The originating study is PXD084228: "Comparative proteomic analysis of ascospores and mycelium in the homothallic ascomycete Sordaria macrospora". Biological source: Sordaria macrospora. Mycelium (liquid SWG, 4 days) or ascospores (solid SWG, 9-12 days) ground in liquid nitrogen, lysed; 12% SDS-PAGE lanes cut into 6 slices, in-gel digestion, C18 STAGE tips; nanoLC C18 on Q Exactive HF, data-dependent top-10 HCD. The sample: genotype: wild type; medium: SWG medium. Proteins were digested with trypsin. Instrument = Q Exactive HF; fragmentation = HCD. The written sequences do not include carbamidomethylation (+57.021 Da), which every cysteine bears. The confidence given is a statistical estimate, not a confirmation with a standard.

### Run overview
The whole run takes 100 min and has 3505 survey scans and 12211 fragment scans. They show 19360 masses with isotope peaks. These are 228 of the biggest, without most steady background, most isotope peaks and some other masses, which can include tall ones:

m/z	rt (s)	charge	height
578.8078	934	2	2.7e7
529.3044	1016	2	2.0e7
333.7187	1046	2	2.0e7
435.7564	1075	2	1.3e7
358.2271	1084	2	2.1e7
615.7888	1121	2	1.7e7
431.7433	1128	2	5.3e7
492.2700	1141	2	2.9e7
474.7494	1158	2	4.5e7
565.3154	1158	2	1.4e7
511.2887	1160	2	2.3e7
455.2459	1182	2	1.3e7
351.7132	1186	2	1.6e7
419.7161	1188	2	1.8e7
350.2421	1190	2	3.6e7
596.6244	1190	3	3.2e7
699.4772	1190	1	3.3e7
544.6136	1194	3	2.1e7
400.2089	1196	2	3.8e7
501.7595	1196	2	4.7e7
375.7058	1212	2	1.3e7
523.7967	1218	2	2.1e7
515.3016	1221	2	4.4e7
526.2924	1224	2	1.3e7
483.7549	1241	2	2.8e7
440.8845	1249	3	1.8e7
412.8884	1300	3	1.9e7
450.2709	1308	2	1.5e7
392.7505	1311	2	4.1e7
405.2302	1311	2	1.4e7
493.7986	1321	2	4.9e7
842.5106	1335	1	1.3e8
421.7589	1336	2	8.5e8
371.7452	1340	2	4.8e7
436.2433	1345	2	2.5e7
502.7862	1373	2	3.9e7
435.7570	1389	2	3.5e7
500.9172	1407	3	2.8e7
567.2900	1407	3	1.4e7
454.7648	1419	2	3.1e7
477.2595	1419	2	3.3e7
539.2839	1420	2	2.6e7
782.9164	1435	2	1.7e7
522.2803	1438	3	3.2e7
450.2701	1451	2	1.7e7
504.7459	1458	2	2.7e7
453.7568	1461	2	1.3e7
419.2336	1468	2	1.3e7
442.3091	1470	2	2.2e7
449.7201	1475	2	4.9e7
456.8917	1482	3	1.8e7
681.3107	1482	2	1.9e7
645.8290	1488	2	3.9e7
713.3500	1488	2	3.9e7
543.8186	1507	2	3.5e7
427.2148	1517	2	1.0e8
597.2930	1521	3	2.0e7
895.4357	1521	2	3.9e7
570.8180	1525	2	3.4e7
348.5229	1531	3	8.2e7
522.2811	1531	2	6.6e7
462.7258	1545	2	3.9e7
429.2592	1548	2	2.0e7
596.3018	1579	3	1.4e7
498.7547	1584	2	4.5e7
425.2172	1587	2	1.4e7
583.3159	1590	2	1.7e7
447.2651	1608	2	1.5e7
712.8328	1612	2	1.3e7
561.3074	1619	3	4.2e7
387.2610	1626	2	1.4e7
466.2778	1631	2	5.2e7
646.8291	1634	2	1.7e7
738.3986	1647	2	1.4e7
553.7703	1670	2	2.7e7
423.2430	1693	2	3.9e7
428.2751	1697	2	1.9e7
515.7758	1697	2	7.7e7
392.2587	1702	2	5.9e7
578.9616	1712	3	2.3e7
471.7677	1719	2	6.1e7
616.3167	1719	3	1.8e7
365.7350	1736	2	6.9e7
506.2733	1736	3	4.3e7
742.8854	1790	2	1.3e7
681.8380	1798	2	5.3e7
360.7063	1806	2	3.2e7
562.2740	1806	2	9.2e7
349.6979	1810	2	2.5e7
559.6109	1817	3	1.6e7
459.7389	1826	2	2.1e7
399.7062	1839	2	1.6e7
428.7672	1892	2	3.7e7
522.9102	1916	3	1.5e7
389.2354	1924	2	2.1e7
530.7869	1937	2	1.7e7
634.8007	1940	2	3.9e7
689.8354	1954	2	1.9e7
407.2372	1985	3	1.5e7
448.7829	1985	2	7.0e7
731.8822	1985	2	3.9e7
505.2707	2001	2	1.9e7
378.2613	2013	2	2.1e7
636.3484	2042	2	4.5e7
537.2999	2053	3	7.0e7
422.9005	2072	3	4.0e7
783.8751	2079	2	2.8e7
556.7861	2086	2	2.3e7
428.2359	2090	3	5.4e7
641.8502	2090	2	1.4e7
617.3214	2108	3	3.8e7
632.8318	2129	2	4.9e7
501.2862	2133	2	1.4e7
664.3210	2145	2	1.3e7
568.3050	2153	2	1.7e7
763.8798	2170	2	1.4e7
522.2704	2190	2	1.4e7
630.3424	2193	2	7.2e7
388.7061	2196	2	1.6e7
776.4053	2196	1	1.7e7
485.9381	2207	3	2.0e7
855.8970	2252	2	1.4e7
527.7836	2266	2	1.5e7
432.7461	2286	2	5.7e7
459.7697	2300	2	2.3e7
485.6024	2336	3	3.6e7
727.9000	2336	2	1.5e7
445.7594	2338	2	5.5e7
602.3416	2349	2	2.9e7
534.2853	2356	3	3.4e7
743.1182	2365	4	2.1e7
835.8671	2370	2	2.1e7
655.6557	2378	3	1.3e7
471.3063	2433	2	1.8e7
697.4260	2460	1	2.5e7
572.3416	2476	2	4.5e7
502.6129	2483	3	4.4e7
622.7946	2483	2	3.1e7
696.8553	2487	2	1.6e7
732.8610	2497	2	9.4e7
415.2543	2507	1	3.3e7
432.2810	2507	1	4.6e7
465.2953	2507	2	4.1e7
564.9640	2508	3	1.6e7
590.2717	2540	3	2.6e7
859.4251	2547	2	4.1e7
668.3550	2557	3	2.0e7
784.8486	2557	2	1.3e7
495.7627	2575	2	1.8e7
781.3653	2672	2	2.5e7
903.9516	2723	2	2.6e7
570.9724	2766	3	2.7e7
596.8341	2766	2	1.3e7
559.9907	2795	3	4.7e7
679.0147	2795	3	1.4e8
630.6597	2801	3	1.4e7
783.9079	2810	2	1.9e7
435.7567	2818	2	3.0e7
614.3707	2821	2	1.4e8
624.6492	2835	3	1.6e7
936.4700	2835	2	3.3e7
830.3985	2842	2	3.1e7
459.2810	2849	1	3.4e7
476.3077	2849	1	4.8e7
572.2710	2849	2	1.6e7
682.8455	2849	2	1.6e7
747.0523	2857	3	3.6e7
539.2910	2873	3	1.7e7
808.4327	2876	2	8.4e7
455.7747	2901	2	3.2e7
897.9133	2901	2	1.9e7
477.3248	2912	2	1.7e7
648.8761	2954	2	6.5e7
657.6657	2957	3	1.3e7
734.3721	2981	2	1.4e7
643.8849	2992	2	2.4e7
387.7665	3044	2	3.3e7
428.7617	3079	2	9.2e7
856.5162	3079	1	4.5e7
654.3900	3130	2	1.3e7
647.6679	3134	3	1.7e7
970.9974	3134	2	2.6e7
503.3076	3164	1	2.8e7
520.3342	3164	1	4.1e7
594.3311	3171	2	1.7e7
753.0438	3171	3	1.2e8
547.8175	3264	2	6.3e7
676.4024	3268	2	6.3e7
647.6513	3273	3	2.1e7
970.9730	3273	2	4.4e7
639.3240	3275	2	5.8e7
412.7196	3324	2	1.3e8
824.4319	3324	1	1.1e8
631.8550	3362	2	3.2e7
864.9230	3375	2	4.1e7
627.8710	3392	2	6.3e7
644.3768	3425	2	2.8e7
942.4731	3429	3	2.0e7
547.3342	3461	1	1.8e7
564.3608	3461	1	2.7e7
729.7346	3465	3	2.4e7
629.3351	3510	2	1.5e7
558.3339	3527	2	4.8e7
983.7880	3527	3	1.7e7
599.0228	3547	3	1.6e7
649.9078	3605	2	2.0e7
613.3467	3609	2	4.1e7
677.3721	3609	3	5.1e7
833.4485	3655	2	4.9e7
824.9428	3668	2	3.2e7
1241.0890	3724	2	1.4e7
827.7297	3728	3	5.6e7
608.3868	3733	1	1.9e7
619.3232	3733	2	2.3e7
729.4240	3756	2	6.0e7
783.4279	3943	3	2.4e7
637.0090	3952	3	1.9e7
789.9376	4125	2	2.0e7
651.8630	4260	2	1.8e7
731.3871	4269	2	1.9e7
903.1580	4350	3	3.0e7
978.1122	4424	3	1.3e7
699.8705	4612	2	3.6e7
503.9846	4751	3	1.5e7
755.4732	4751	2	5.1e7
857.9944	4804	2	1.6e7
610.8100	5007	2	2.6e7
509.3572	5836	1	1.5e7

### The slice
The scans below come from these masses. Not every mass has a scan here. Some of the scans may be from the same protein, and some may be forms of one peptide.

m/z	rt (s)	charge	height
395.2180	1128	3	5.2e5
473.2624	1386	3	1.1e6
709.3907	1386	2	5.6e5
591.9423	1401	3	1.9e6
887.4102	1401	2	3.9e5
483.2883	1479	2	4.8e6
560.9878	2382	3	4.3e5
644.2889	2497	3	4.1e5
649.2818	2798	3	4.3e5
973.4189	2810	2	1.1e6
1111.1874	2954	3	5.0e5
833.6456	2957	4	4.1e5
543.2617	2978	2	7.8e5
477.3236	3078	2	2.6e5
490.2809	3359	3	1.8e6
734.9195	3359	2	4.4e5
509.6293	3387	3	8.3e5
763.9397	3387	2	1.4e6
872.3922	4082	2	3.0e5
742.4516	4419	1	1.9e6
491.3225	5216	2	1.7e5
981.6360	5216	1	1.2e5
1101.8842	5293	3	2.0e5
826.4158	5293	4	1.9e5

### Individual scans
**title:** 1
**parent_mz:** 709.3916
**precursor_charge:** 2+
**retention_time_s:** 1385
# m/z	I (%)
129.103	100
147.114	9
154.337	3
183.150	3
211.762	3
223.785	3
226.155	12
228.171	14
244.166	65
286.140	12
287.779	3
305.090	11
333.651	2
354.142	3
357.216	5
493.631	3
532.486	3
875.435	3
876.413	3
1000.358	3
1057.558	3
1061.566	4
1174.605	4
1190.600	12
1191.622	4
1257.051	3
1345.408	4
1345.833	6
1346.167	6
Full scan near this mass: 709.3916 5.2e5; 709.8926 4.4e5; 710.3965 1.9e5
Proposed sequence: VKEFEQNLSVPK
Reliability: good
Protein: Dienelactone hydrolase domain-containing protein (SMACR_05023, A0A8S9A2Q1)
What each peak is:
y1-H2O: 129.103
y1: 147.114
y2-H2O: 226.155
b2: 228.171
y2: 244.166
b3: 357.216
b7: 875.435
y9: 1061.566
b10: 1174.605
y10: 1190.600

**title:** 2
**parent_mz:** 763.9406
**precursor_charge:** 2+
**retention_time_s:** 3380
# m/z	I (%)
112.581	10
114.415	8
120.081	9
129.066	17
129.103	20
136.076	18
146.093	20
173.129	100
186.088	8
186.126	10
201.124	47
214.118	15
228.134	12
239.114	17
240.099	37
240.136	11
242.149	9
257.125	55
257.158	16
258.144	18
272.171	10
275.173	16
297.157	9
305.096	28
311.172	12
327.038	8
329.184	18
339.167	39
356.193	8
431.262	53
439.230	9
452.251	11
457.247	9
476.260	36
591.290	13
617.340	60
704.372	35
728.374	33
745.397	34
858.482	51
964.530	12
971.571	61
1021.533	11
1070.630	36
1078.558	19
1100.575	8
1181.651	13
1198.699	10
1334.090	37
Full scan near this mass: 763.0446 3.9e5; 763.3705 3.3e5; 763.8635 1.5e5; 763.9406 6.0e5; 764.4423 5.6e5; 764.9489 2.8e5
Proposed sequence: TVQQVLLQWGVQK
Reliability: firm
Protein: NADP-dependent oxidoreductase domain-containing protein (SMACR_01090, A0A8S8ZGU4)
What each peak is:
y1-H2O: 129.103
a2: 173.129
b2: 201.124
int. VQ: 228.134
int. LQ: 242.149
int. QQ: 257.125
y2-NH3: 258.144
y2: 275.173
b3-H2O: 311.172
b3: 329.184
int. VQQ: 356.193
y4: 431.262
b4-H2O: 439.230
b4: 457.247
y5: 617.340
y6-NH3: 728.374
y6: 745.397
y7: 858.482
y8: 971.571
y9: 1070.630
y10-NH3: 1181.651
y10: 1198.699

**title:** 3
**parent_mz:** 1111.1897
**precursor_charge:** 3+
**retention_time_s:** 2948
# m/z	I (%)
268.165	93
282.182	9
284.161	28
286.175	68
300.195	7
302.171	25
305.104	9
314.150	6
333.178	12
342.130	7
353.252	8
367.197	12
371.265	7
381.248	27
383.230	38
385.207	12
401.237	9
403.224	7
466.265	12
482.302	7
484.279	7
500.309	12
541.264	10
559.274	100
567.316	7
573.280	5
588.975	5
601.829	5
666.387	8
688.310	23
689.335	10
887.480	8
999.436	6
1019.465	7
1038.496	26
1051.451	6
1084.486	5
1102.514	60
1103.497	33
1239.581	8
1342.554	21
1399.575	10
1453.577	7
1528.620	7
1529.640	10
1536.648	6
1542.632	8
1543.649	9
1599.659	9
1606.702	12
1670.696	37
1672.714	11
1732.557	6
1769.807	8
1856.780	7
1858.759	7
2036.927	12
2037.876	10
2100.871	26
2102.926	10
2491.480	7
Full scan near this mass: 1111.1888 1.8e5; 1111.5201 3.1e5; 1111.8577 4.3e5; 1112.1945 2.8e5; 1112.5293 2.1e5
Proposed sequence: VVSLTTTNAETNPFSVAAECHPAM[Oxidation]VEPEDAK
Reliability: good
Protein: Dienelactone hydrolase domain-containing protein (SMACR_05023, A0A8S9A2Q1)
What each peak is:
b3-H2O: 268.165
int. SLT-H2O: 284.161
b3: 286.175
int. SLT: 302.171
y3: 333.178
int. PED: 342.130
b4-H2O: 381.248
int. VSLT: 401.237
b5-H2O: 482.302
b5: 500.309
y5-H2O: 541.264
y5: 559.274
y6: 688.310
b9: 887.480
y10-H2O: 1084.486
y10: 1102.514
y11: 1239.581
y12: 1399.575
y13: 1528.620
y14: 1599.659
y15-CH4SO: 1606.702
y15: 1670.696
y16: 1769.807
y17: 1856.780
y19-CH4SO: 2036.927

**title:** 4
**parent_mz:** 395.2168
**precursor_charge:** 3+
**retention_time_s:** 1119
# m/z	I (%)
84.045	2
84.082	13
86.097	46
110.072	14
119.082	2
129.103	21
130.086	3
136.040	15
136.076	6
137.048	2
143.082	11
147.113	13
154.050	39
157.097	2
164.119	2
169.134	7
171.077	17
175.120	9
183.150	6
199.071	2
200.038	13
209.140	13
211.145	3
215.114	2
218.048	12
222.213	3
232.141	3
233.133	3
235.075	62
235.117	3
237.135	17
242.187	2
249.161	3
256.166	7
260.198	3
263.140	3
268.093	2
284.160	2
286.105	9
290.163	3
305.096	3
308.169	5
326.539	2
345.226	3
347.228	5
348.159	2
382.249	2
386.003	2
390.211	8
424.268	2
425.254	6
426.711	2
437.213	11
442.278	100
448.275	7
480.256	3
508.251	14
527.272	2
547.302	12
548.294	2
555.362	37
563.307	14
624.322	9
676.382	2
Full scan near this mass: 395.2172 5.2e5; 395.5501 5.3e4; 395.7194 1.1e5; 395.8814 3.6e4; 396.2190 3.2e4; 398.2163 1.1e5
Proposed sequence: HVAEAIDTSLK
Reliability: firm
Protein: NADP-dependent oxidoreductase domain-containing protein (SMACR_01090, A0A8S8ZGU4)
What each peak is:
E-H2O immonium: 84.045
K-NH3 immonium: 84.082
L/I immonium: 86.097
H immonium: 110.072
y1-H2O: 129.103
y1-NH3: 130.086
y1: 147.113
a2: 209.140
b2: 237.135
y2-H2O: 242.187
y2: 260.198
b3-H2O: 290.163
b3: 308.169
y3: 347.228
b4: 437.213
y4: 448.275
a5: 480.256
b5: 508.251
y5: 563.307
y6: 676.382

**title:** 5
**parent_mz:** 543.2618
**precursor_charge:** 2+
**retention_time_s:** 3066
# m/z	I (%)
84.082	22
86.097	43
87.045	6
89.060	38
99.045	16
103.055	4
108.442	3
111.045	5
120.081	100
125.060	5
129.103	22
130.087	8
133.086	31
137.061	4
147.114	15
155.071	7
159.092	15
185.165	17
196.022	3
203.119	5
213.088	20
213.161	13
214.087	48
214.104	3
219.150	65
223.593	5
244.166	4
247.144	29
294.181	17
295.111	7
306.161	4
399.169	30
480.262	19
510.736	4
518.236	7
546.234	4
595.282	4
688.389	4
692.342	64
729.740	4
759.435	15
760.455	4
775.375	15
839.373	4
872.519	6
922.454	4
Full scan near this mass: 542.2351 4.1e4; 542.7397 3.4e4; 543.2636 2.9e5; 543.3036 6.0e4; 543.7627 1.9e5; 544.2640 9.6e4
Proposed sequence: VFM[Oxidation]PDWFK
Reliability: firm
Protein: Dienelactone hydrolase domain-containing protein (SMACR_05023, A0A8S9A2Q1)
What each peak is:
K-NH3 immonium: 84.082
F immonium: 120.081
y1-H2O: 129.103
y1-NH3: 130.087
y1: 147.114
W immonium: 159.092
int. PD: 213.088
a2: 219.150
b2: 247.144
y2: 294.181
int. FM[Oxidation]: 295.111
int. PDW: 399.169
y3: 480.262
int. PDWF: 546.234
y4: 595.282
y5: 692.342
y6-CH4SO: 775.375
y6: 839.373

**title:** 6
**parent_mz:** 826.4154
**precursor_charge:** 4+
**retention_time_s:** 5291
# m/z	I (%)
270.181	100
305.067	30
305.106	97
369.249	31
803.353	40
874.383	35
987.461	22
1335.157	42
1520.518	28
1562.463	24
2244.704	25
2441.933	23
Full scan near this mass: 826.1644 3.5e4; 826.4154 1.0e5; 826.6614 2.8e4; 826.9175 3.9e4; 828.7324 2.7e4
Proposed sequence: GIVVIYDIFGYFDQTVQGADILATSDDHTK isolated at M+1
Reliability: tentative
Protein: Dienelactone hydrolase domain-containing protein (SMACR_05023, A0A8S9A2Q1), if the peptide is right
What each peak is:
b3: 270.181
b4: 369.249
y7: 803.353
y8: 874.383
y9: 987.461

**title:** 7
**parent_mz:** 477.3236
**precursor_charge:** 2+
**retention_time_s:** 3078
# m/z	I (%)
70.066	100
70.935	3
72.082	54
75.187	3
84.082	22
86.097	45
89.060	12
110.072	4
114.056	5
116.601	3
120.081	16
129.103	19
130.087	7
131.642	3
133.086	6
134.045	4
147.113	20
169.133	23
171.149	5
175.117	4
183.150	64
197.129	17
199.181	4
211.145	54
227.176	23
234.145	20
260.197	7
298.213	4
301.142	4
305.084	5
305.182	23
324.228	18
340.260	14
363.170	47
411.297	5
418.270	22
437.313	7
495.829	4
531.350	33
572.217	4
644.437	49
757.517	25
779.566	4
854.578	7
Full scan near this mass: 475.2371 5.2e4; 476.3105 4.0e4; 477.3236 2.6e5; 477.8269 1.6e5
Proposed sequence: VPLILLASK
Reliability: firm
Protein: Dienelactone hydrolase domain-containing protein (SMACR_05023, A0A8S9A2Q1)
What each peak is:
P immonium: 70.066
V immonium: 72.082
K-NH3 immonium: 84.082
L/I immonium: 86.097
y1-H2O: 129.103
y1-NH3: 130.087
y1: 147.113
a2: 169.133
int. PL-CO: 183.150
b2: 197.129
int. LI-CO: 199.181
int. PL: 211.145
int. LI: 227.176
y2: 234.145
int. LLA: 298.213
y3: 305.182
int. PLI: 324.228
int. LIL: 340.260
int. ILLA: 411.297
y4: 418.270
int. PLIL: 437.313
y5: 531.350
y6: 644.437
y7: 757.517
y8: 854.578

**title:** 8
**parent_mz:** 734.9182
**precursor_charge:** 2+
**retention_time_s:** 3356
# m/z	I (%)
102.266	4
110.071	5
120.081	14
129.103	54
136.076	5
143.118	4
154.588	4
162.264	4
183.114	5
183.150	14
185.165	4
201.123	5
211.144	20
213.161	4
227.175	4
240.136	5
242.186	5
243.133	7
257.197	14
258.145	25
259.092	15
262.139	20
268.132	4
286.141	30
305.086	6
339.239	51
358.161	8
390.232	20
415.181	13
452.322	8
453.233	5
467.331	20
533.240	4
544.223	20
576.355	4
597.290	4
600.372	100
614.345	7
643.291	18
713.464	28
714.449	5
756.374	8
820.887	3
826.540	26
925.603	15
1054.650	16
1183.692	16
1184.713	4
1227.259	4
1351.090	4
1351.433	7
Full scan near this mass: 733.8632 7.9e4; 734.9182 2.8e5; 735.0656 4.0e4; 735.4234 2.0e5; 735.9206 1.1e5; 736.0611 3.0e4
Proposed sequence: DGIEEVLLPLKKD
Reliability: firm
Protein: Proteasome subunit beta type-6 (SMACR_04232, A0A8S8ZPC5)
What each peak is:
int. LP-CO: 183.150
int. VL-CO: 185.165
int. LP: 211.144
int. VL: 213.161
int. LL: 227.175
int. LK: 242.186
int. IE: 243.133
int. KK: 257.197
a3: 258.145
int. EE: 259.092
y2: 262.139
b3-H2O: 268.132
b3: 286.141
int. PLK: 339.239
int. EEV: 358.161
y3: 390.232
b4: 415.181
int. LPLK: 452.322
int. PLKK: 467.331
b5: 544.223
y5: 600.372
b6: 643.291
b7: 756.374
y7: 826.540
y8: 925.603
y9: 1054.650
y10: 1183.692

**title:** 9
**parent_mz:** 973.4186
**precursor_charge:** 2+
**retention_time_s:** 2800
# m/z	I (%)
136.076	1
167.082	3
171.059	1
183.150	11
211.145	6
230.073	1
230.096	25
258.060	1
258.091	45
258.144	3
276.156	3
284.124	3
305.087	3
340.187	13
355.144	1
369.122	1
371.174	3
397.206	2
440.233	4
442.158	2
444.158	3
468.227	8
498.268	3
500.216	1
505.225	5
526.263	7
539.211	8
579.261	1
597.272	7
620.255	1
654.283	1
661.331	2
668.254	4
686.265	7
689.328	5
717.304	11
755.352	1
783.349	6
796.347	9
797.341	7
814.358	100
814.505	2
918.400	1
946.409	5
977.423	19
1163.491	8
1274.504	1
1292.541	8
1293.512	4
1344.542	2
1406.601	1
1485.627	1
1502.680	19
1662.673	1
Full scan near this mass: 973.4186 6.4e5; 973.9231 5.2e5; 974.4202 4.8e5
Proposed sequence: GEPCPIEWYPPDNDEK
Reliability: firm
Protein: Dienelactone hydrolase domain-containing protein (SMACR_05023, A0A8S9A2Q1)
What each peak is:
Y immonium: 136.076
int. PI-CO: 183.150
int. PI: 211.145
int. PC-CO: 230.096
int. PC: 258.091
y2-H2O: 258.144
y2: 276.156
b3: 284.124
int. PIE: 340.187
int. PCP: 355.144
int. CPI: 371.174
int. PDND: 442.158
b4: 444.158
int. PCPI: 468.227
int. CPIE: 500.216
y4: 505.225
int. PIEW: 526.263
int. PPDND: 539.211
int. PCPIE: 597.272
y5: 620.255
int. PPDNDE: 668.254
int. PIEWY: 689.328
y6: 717.304
int. PCPIEW: 783.349
y7-H2O: 796.347
y7: 814.358
y8: 977.423
y9: 1163.491
y10: 1292.541
y12: 1502.680

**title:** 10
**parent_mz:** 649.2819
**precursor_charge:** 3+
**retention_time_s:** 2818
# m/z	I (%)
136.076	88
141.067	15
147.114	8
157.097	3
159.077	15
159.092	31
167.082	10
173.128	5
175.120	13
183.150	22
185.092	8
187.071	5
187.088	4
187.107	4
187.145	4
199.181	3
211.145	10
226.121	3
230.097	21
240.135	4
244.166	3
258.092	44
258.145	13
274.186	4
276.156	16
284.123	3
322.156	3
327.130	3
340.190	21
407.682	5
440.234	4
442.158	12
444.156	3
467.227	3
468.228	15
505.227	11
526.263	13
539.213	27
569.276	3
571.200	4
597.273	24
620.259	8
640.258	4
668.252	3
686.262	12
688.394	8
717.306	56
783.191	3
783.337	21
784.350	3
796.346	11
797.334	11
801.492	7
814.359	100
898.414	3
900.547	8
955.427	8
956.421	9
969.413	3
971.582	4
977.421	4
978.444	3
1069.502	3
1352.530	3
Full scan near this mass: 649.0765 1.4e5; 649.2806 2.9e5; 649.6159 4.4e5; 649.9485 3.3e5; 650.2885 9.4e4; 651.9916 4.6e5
Same neutral mass as scan 9, at another charge and at about the same time. Recurring here: scan 9's b3, b4, y2, y4, y5, y6, y7 and y8.
Proposed sequence: GEPCPIEWYPPDNDEK
Reliability: firm
Protein: Dienelactone hydrolase domain-containing protein (SMACR_05023, A0A8S9A2Q1)
What each peak is:
Y immonium: 136.076
y1: 147.114
a2: 159.077
W immonium: 159.092
int. PI-CO: 183.150
b2: 187.071
y3-H2O++: 187.088
int. PI: 211.145
int. PC-CO: 230.097
int. PC: 258.092
y2-H2O: 258.145
y2: 276.156
b3: 284.123
int. PDN: 327.130
int. PIE: 340.190
y7++: 407.682
int. PDND: 442.158
b4: 444.156
int. PCPI: 468.228
y4: 505.227
int. PIEW: 526.263
int. PPDND: 539.213
int. PDNDE: 571.200
int. PCPIE: 597.273
y5: 620.259
int. PPDNDE: 668.252
y6: 717.306
b7: 783.337
y7-H2O: 796.346
y7-NH3: 797.334
y7: 814.359
b8: 969.413
y8: 977.421

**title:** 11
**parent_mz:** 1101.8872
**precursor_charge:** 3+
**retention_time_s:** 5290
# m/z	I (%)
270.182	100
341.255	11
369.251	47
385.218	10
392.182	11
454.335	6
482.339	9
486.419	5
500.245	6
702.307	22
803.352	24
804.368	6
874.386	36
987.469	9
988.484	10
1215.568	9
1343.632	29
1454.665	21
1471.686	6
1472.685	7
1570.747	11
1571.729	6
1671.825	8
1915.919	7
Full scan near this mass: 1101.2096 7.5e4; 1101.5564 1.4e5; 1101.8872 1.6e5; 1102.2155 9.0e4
Proposed sequence: GIVVIYDIFGYFDQTVQGADILATSDDHTK isolated at M+2
Reliability: good
Protein: Dienelactone hydrolase domain-containing protein (SMACR_05023, A0A8S9A2Q1)
What each peak is:
b3: 270.182
a4: 341.255
b4: 369.251
y3: 385.218
int. IYD: 392.182
a5: 454.335
b5: 482.339
y4: 500.245
y6: 702.307
y7: 803.352
y8: 874.386
y9: 987.469
y11: 1215.568
y13: 1343.632
y14-NH3: 1454.665
y14: 1471.686
y14 13C: 1472.685
y15: 1570.747
y16: 1671.825

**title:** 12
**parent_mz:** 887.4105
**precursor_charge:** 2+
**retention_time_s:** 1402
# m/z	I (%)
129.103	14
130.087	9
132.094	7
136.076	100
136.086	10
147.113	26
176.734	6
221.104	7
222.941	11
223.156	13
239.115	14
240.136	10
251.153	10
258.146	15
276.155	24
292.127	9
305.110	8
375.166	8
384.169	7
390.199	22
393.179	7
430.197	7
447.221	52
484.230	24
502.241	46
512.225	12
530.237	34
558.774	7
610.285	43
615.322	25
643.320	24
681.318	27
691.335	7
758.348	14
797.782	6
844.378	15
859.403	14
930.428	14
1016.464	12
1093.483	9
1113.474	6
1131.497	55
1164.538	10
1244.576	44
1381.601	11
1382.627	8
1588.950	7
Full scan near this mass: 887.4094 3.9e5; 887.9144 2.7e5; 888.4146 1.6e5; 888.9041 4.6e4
Proposed sequence: AGYTHIDTAYAYGNEK
Reliability: firm
Protein: NADP-dependent oxidoreductase domain-containing protein (SMACR_01090, A0A8S8ZGU4)
What each peak is:
y1-H2O: 129.103
y1-NH3: 130.087
Y immonium: 136.076
y1: 147.113
int. TH-H2O: 221.104
int. HI-CO: 223.156
int. TH: 239.115
int. HI: 251.153
y2-H2O: 258.146
y2: 276.155
b3: 292.127
b4-H2O: 375.166
y3: 390.199
b4: 393.179
b8++: 430.197
y4: 447.221
a5: 502.241
b5-H2O: 512.225
b5: 530.237
y5: 610.285
a6: 615.322
b6: 643.320
y6: 681.318
y12++: 691.335
b7: 758.348
y7: 844.378
b8: 859.403
b9: 930.428
y9: 1016.464
b10: 1093.483
y10-H2O: 1113.474
y10: 1131.497
b11: 1164.538
y11: 1244.576

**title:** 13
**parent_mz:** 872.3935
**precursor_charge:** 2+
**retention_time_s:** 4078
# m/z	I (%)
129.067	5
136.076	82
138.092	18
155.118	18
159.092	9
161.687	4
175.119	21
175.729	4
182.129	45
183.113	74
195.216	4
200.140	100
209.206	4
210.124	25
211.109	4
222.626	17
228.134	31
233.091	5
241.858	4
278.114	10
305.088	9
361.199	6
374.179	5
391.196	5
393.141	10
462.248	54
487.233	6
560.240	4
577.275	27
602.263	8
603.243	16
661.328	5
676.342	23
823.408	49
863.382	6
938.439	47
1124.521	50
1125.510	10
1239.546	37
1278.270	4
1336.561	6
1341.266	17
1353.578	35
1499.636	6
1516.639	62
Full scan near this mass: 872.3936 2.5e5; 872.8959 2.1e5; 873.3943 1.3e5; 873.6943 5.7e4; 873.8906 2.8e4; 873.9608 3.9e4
Proposed sequence: QVYNDWDFVDTWR
Reliability: firm
Protein: NADP-dependent oxidoreductase domain-containing protein (SMACR_01090, A0A8S8ZGU4)
What each peak is:
Y immonium: 136.076
W immonium: 159.092
y1: 175.119
a2: 200.140
b2-H2O: 210.124
b2-NH3: 211.109
b2: 228.134
int. YN: 278.114
y2: 361.199
b3: 391.196
int. YND: 393.141
y3: 462.248
b4-H2O: 487.233
y4: 577.275
b5-H2O: 602.263
b5-NH3: 603.243
y5: 676.342
y6: 823.408
p-H2O++: 863.382
y7: 938.439
y8: 1124.521
y9: 1239.546
y10-NH3: 1336.561
y10: 1353.578
y11-NH3: 1499.636
y11: 1516.639

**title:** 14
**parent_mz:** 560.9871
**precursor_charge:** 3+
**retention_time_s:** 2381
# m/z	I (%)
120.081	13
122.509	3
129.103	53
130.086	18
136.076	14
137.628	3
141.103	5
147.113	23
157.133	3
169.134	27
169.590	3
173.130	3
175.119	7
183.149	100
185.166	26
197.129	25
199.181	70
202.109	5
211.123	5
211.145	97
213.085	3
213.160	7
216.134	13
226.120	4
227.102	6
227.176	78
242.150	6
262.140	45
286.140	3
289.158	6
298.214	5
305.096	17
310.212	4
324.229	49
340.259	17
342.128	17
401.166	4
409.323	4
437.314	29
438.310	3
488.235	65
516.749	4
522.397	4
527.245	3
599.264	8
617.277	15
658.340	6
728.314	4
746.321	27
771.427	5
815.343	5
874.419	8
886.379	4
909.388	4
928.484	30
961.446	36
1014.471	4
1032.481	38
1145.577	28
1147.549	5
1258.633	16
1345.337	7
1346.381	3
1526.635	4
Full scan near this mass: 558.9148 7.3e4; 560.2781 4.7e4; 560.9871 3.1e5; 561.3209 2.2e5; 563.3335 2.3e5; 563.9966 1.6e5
Relative to scan 7, the neutral mass is about 727.31 Da heavier. Recurring here: that scan's b2 and y1. Shifted by that mass: that scan's y2 to 961.446 (y8 here), y3 to 1032.481 (y9 here), y4 to 1145.577 (y10 here).
Proposed sequence: VPLILLASKEEPEDK
Reliability: firm
Protein: Dienelactone hydrolase domain-containing protein (SMACR_05023, A0A8S9A2Q1)
What each peak is:
y1-H2O: 129.103
y1-NH3: 130.086
y1: 147.113
a2: 169.134
b2: 197.129
y2: 262.140
int. LLA: 298.214
b3: 310.212
int. PLI: 324.229
int. LIL: 340.259
int. PED: 342.128
int. PLIL: 437.314
y4: 488.235
y9++: 516.749
y5-H2O: 599.264
y5: 617.277
y6-H2O: 728.314
y6: 746.321
y7: 874.419
y8: 961.446
y9-H2O: 1014.471
y9: 1032.481
y10: 1145.577

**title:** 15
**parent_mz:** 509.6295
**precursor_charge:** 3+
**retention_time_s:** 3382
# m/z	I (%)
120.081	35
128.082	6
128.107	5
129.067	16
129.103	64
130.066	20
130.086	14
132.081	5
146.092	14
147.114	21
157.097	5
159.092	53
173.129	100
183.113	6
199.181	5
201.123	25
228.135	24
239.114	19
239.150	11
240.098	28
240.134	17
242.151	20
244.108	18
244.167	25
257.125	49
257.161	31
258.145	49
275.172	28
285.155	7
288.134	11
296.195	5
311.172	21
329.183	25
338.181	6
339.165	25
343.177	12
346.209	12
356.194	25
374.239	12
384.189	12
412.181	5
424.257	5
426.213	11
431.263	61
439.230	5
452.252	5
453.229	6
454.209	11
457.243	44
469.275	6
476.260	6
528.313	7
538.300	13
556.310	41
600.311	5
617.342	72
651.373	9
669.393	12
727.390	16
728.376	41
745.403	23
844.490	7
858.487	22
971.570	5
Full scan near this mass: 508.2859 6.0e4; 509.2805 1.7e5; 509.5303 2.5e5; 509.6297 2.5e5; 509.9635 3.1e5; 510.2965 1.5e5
Same neutral mass as scan 2, at another charge and at about the same time. Recurring here: that scan's b3, b4, y2, y4, y5, y6, y7 and y8.
Proposed sequence: TVQQVLLQWGVQK
Reliability: firm
Protein: NADP-dependent oxidoreductase domain-containing protein (SMACR_01090, A0A8S8ZGU4)
What each peak is:
y1-H2O: 129.103
y1-NH3: 130.086
y1: 147.114
int. GV: 157.097
W immonium: 159.092
a2: 173.129
b2-H2O: 183.113
b2: 201.123
int. VQ: 228.135
int. LQ: 242.151
int. WG: 244.108
int. QQ: 257.125
y2-H2O: 257.161
y2-NH3: 258.145
y2: 275.172
int. GVQ: 285.155
b3-H2O: 311.172
b3: 329.183
int. WGV: 343.177
int. VQQ: 356.194
y3: 374.239
y4: 431.263
b4-H2O: 439.230
b4: 457.243
int. QQVL: 469.275
a5: 528.313
b5-H2O: 538.300
b5: 556.310
y5-NH3: 600.311
y5: 617.342
b6: 669.393
y6-NH3: 728.376
y6: 745.403
y7: 858.487
y8: 971.570

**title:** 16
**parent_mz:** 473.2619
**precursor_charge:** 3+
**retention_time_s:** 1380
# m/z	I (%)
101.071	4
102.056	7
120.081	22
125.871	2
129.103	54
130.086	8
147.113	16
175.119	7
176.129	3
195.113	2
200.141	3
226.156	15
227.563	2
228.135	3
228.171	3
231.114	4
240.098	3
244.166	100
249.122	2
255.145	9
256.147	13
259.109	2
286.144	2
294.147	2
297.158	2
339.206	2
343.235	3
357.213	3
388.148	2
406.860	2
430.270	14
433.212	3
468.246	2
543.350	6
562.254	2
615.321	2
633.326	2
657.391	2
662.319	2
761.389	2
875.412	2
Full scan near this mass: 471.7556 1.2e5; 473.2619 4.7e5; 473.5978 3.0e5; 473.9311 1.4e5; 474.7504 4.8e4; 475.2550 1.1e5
The same neutral mass as scan 1, in a different charge state and at about the same time. The peaks in common include that scan's b2, b3, y1 and y2.
Proposed sequence: VKEFEQNLSVPK
Reliability: firm
Protein: Dienelactone hydrolase domain-containing protein (SMACR_05023, A0A8S9A2Q1)
What each peak is:
Q immonium: 101.071
E immonium: 102.056
F immonium: 120.081
y1-H2O: 129.103
y1-NH3: 130.086
y1: 147.113
int. NL-CO: 200.141
y2-H2O: 226.156
int. NL: 228.135
b2: 228.171
y2: 244.166
b3-H2O: 339.206
y3: 343.235
b3: 357.213
y4: 430.270
y5: 543.350
b5-H2O: 615.321
b5: 633.326
y6: 657.391
b6: 761.389

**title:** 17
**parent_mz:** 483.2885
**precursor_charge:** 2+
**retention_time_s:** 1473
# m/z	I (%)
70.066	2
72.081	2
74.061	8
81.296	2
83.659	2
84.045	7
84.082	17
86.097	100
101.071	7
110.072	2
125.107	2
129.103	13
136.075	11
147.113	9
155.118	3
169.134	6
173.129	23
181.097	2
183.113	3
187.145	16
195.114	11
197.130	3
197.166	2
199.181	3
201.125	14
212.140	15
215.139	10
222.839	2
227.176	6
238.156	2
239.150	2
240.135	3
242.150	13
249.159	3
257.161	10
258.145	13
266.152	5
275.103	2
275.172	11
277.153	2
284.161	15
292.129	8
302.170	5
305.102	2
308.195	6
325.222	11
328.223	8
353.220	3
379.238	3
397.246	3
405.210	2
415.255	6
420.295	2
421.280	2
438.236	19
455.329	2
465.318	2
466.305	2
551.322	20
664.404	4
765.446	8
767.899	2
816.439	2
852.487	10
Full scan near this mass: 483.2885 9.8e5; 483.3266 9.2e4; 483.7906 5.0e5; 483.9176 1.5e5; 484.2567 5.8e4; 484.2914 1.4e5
Proposed sequence: LSTILYQK
Reliability: firm
Protein: Proteasome subunit beta type-6 (SMACR_04232, A0A8S8ZPC5)
What each peak is:
T immonium: 74.061
Q-NH3 immonium: 84.045
K-NH3 immonium: 84.082
L/I immonium: 86.097
Q immonium: 101.071
y1-H2O: 129.103
Y immonium: 136.075
y1: 147.113
a2: 173.129
b2-H2O: 183.113
int. TI-CO: 187.145
int. TI-H2O: 197.130
int. IL-CO: 199.181
b2: 201.125
int. TI: 215.139
int. IL: 227.176
int. LY-CO: 249.159
y2-H2O: 257.161
y2-NH3: 258.145
y2: 275.172
int. LY: 277.153
b3-H2O: 284.161
int. YQ: 292.129
b3: 302.170
int. TIL: 328.223
b4-H2O: 397.246
b4: 415.255
y3: 438.236
y4: 551.322
y5: 664.404
y6: 765.446
y7: 852.487

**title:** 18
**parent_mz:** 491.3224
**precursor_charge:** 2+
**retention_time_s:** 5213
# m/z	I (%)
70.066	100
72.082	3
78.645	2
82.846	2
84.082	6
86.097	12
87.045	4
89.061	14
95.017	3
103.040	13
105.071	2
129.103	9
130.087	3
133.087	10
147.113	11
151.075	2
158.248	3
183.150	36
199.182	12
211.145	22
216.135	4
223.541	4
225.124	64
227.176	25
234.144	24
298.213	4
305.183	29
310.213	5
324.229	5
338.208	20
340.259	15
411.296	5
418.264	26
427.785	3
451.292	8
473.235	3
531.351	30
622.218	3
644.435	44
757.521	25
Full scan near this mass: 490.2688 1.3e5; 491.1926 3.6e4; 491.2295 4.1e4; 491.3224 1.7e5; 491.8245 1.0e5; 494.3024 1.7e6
Compared with scan 7, the neutral mass is about 28.00 Da heavier. The peaks in common include scan 7's y1, y2, y3, y4, y5, y6 and y7. Shifted by that mass: scan 7's b2 to 225.124.
Proposed sequence: [Formyl]-VPLILLASK
Reliability: good
Protein: Dienelactone hydrolase domain-containing protein (SMACR_05023, A0A8S9A2Q1)
What each peak is:
P immonium: 70.066
V immonium: 72.082
K-NH3 immonium: 84.082
L/I immonium: 86.097
y1-H2O: 129.103
y1-NH3: 130.087
y1: 147.113
int. PL-CO: 183.150
int. LI-CO: 199.182
int. PL: 211.145
y2-H2O: 216.135
b2: 225.124
int. LI: 227.176
y2: 234.144
int. LLA: 298.213
y3: 305.183
a3: 310.213
int. PLI: 324.229
b3: 338.208
int. LIL: 340.259
int. ILLA: 411.296
y4: 418.264
y8++: 427.785
b4: 451.292
y5: 531.351
y6: 644.435
y7: 757.521

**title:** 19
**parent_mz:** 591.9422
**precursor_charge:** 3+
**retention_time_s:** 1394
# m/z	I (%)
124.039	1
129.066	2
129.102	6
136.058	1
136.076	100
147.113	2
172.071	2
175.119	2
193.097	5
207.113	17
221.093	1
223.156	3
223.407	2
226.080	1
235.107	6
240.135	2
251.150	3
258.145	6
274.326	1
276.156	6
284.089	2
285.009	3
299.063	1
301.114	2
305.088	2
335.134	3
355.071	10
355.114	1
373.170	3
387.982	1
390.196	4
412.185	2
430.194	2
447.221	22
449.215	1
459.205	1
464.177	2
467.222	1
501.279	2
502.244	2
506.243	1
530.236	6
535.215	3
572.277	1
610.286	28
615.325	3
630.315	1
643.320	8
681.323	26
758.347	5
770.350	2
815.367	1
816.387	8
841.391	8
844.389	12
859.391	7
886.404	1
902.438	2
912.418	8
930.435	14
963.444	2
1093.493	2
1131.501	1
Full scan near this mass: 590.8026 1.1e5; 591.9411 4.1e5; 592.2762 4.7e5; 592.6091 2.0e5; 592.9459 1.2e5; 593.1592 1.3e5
The same neutral mass as scan 12, in a different charge state and at about the same time. Recurring here: scan 12's y1, y2, y3, y4, y5, y6, y7 and y10.
Proposed sequence: AGYTHIDTAYAYGNEK
Reliability: firm
Protein: NADP-dependent oxidoreductase domain-containing protein (SMACR_01090, A0A8S8ZGU4)
What each peak is:
b2: 129.066
y1-H2O: 129.102
Y immonium: 136.076
y1: 147.113
int. GN: 172.071
int. GY-CO: 193.097
int. AY-CO: 207.113
int. GY: 221.093
int. HI-CO: 223.156
int. AY: 235.107
int. HI: 251.150
y2-H2O: 258.145
y2: 276.156
int. GNE: 301.114
int. YGN: 335.134
y3-NH3: 373.170
y3: 390.196
b8++: 430.194
y4: 447.221
y8-H2O++: 449.215
int. YGNE: 464.177
int. THID: 467.222
a5: 502.244
b5: 530.236
y5: 610.286
a6: 615.325
b6: 643.320
y6: 681.323
b7: 758.347
b8-H2O: 841.391
y7: 844.389
b8: 859.391
a9: 902.438
b9-H2O: 912.418
b9: 930.435
b10: 1093.493
y10: 1131.501

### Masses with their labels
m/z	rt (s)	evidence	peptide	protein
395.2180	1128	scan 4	HVAEAIDTSLK	NADP-dependent oxidoreductase domain-containing protein (A0A8S8ZGU4)
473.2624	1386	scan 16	VKEFEQNLSVPK	Dienelactone hydrolase domain-containing protein (A0A8S9A2Q1)
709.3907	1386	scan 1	VKEFEQNLSVPK	Dienelactone hydrolase domain-containing protein (A0A8S9A2Q1)
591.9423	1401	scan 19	AGYTHIDTAYAYGNEK	NADP-dependent oxidoreductase domain-containing protein (A0A8S8ZGU4)
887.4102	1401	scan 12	AGYTHIDTAYAYGNEK	NADP-dependent oxidoreductase domain-containing protein (A0A8S8ZGU4)
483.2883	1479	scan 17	LSTILYQK	Proteasome subunit beta type-6 (A0A8S8ZPC5)
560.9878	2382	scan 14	VPLILLASKEEPEDK	Dienelactone hydrolase domain-containing protein (A0A8S9A2Q1)
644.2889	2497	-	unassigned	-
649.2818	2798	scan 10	GEPCPIEWYPPDNDEK	Dienelactone hydrolase domain-containing protein (A0A8S9A2Q1)
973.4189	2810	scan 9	GEPCPIEWYPPDNDEK	Dienelactone hydrolase domain-containing protein (A0A8S9A2Q1)
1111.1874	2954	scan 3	VVSLTTTNAETNPFSVAAECHPAM[Oxidation]VEPEDAK	Dienelactone hydrolase domain-containing protein (A0A8S9A2Q1)
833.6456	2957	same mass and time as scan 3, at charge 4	VVSLTTTNAETNPFSVAAECHPAM[Oxidation]VEPEDAK	Dienelactone hydrolase domain-containing protein (A0A8S9A2Q1)
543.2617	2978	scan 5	VFM[Oxidation]PDWFK	Dienelactone hydrolase domain-containing protein (A0A8S9A2Q1)
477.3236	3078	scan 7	VPLILLASK	Dienelactone hydrolase domain-containing protein (A0A8S9A2Q1)
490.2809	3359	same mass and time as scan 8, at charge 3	DGIEEVLLPLKKD	Proteasome subunit beta type-6 (A0A8S8ZPC5)
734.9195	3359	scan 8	DGIEEVLLPLKKD	Proteasome subunit beta type-6 (A0A8S8ZPC5)
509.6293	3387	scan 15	TVQQVLLQWGVQK	NADP-dependent oxidoreductase domain-containing protein (A0A8S8ZGU4)
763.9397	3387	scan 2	TVQQVLLQWGVQK	NADP-dependent oxidoreductase domain-containing protein (A0A8S8ZGU4)
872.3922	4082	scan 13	QVYNDWDFVDTWR	NADP-dependent oxidoreductase domain-containing protein (A0A8S8ZGU4)
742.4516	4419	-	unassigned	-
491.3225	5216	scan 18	[Formyl]-VPLILLASK	Dienelactone hydrolase domain-containing protein (A0A8S9A2Q1)
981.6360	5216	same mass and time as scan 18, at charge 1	[Formyl]-VPLILLASK	Dienelactone hydrolase domain-containing protein (A0A8S9A2Q1)
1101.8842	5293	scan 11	GIVVIYDIFGYFDQTVQGADILATSDDHTK isolated at M+2	Dienelactone hydrolase domain-containing protein (A0A8S9A2Q1)
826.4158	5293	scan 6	GIVVIYDIFGYFDQTVQGADILATSDDHTK isolated at M+1 (uncertain)	Dienelactone hydrolase domain-containing protein (A0A8S9A2Q1), if the peptide is right

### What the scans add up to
- Scans 1, 3, 5, 7, 9, 10, 11, 14, 16 and 18: 7 peptides of Dienelactone hydrolase domain-containing protein (SMACR_05023, A0A8S9A2Q1). These scans cover residues 127-156, 159-182, 230-260 and 264-290 of its 334 residues. Scan 6 may belong here too.
- Scans 2, 4, 12, 13, 15 and 19: 4 peptides of NADP-dependent oxidoreductase domain-containing protein (SMACR_01090, A0A8S8ZGU4). These scans cover residues 68-83, 112-122, 147-159 and 252-264 of its 326 residues.
- Scans 8 and 17: 2 peptides of Proteasome subunit beta type-6 (SMACR_04232, A0A8S8ZPC5). These scans cover residues 133-140 and 253-265 of its 265 residues.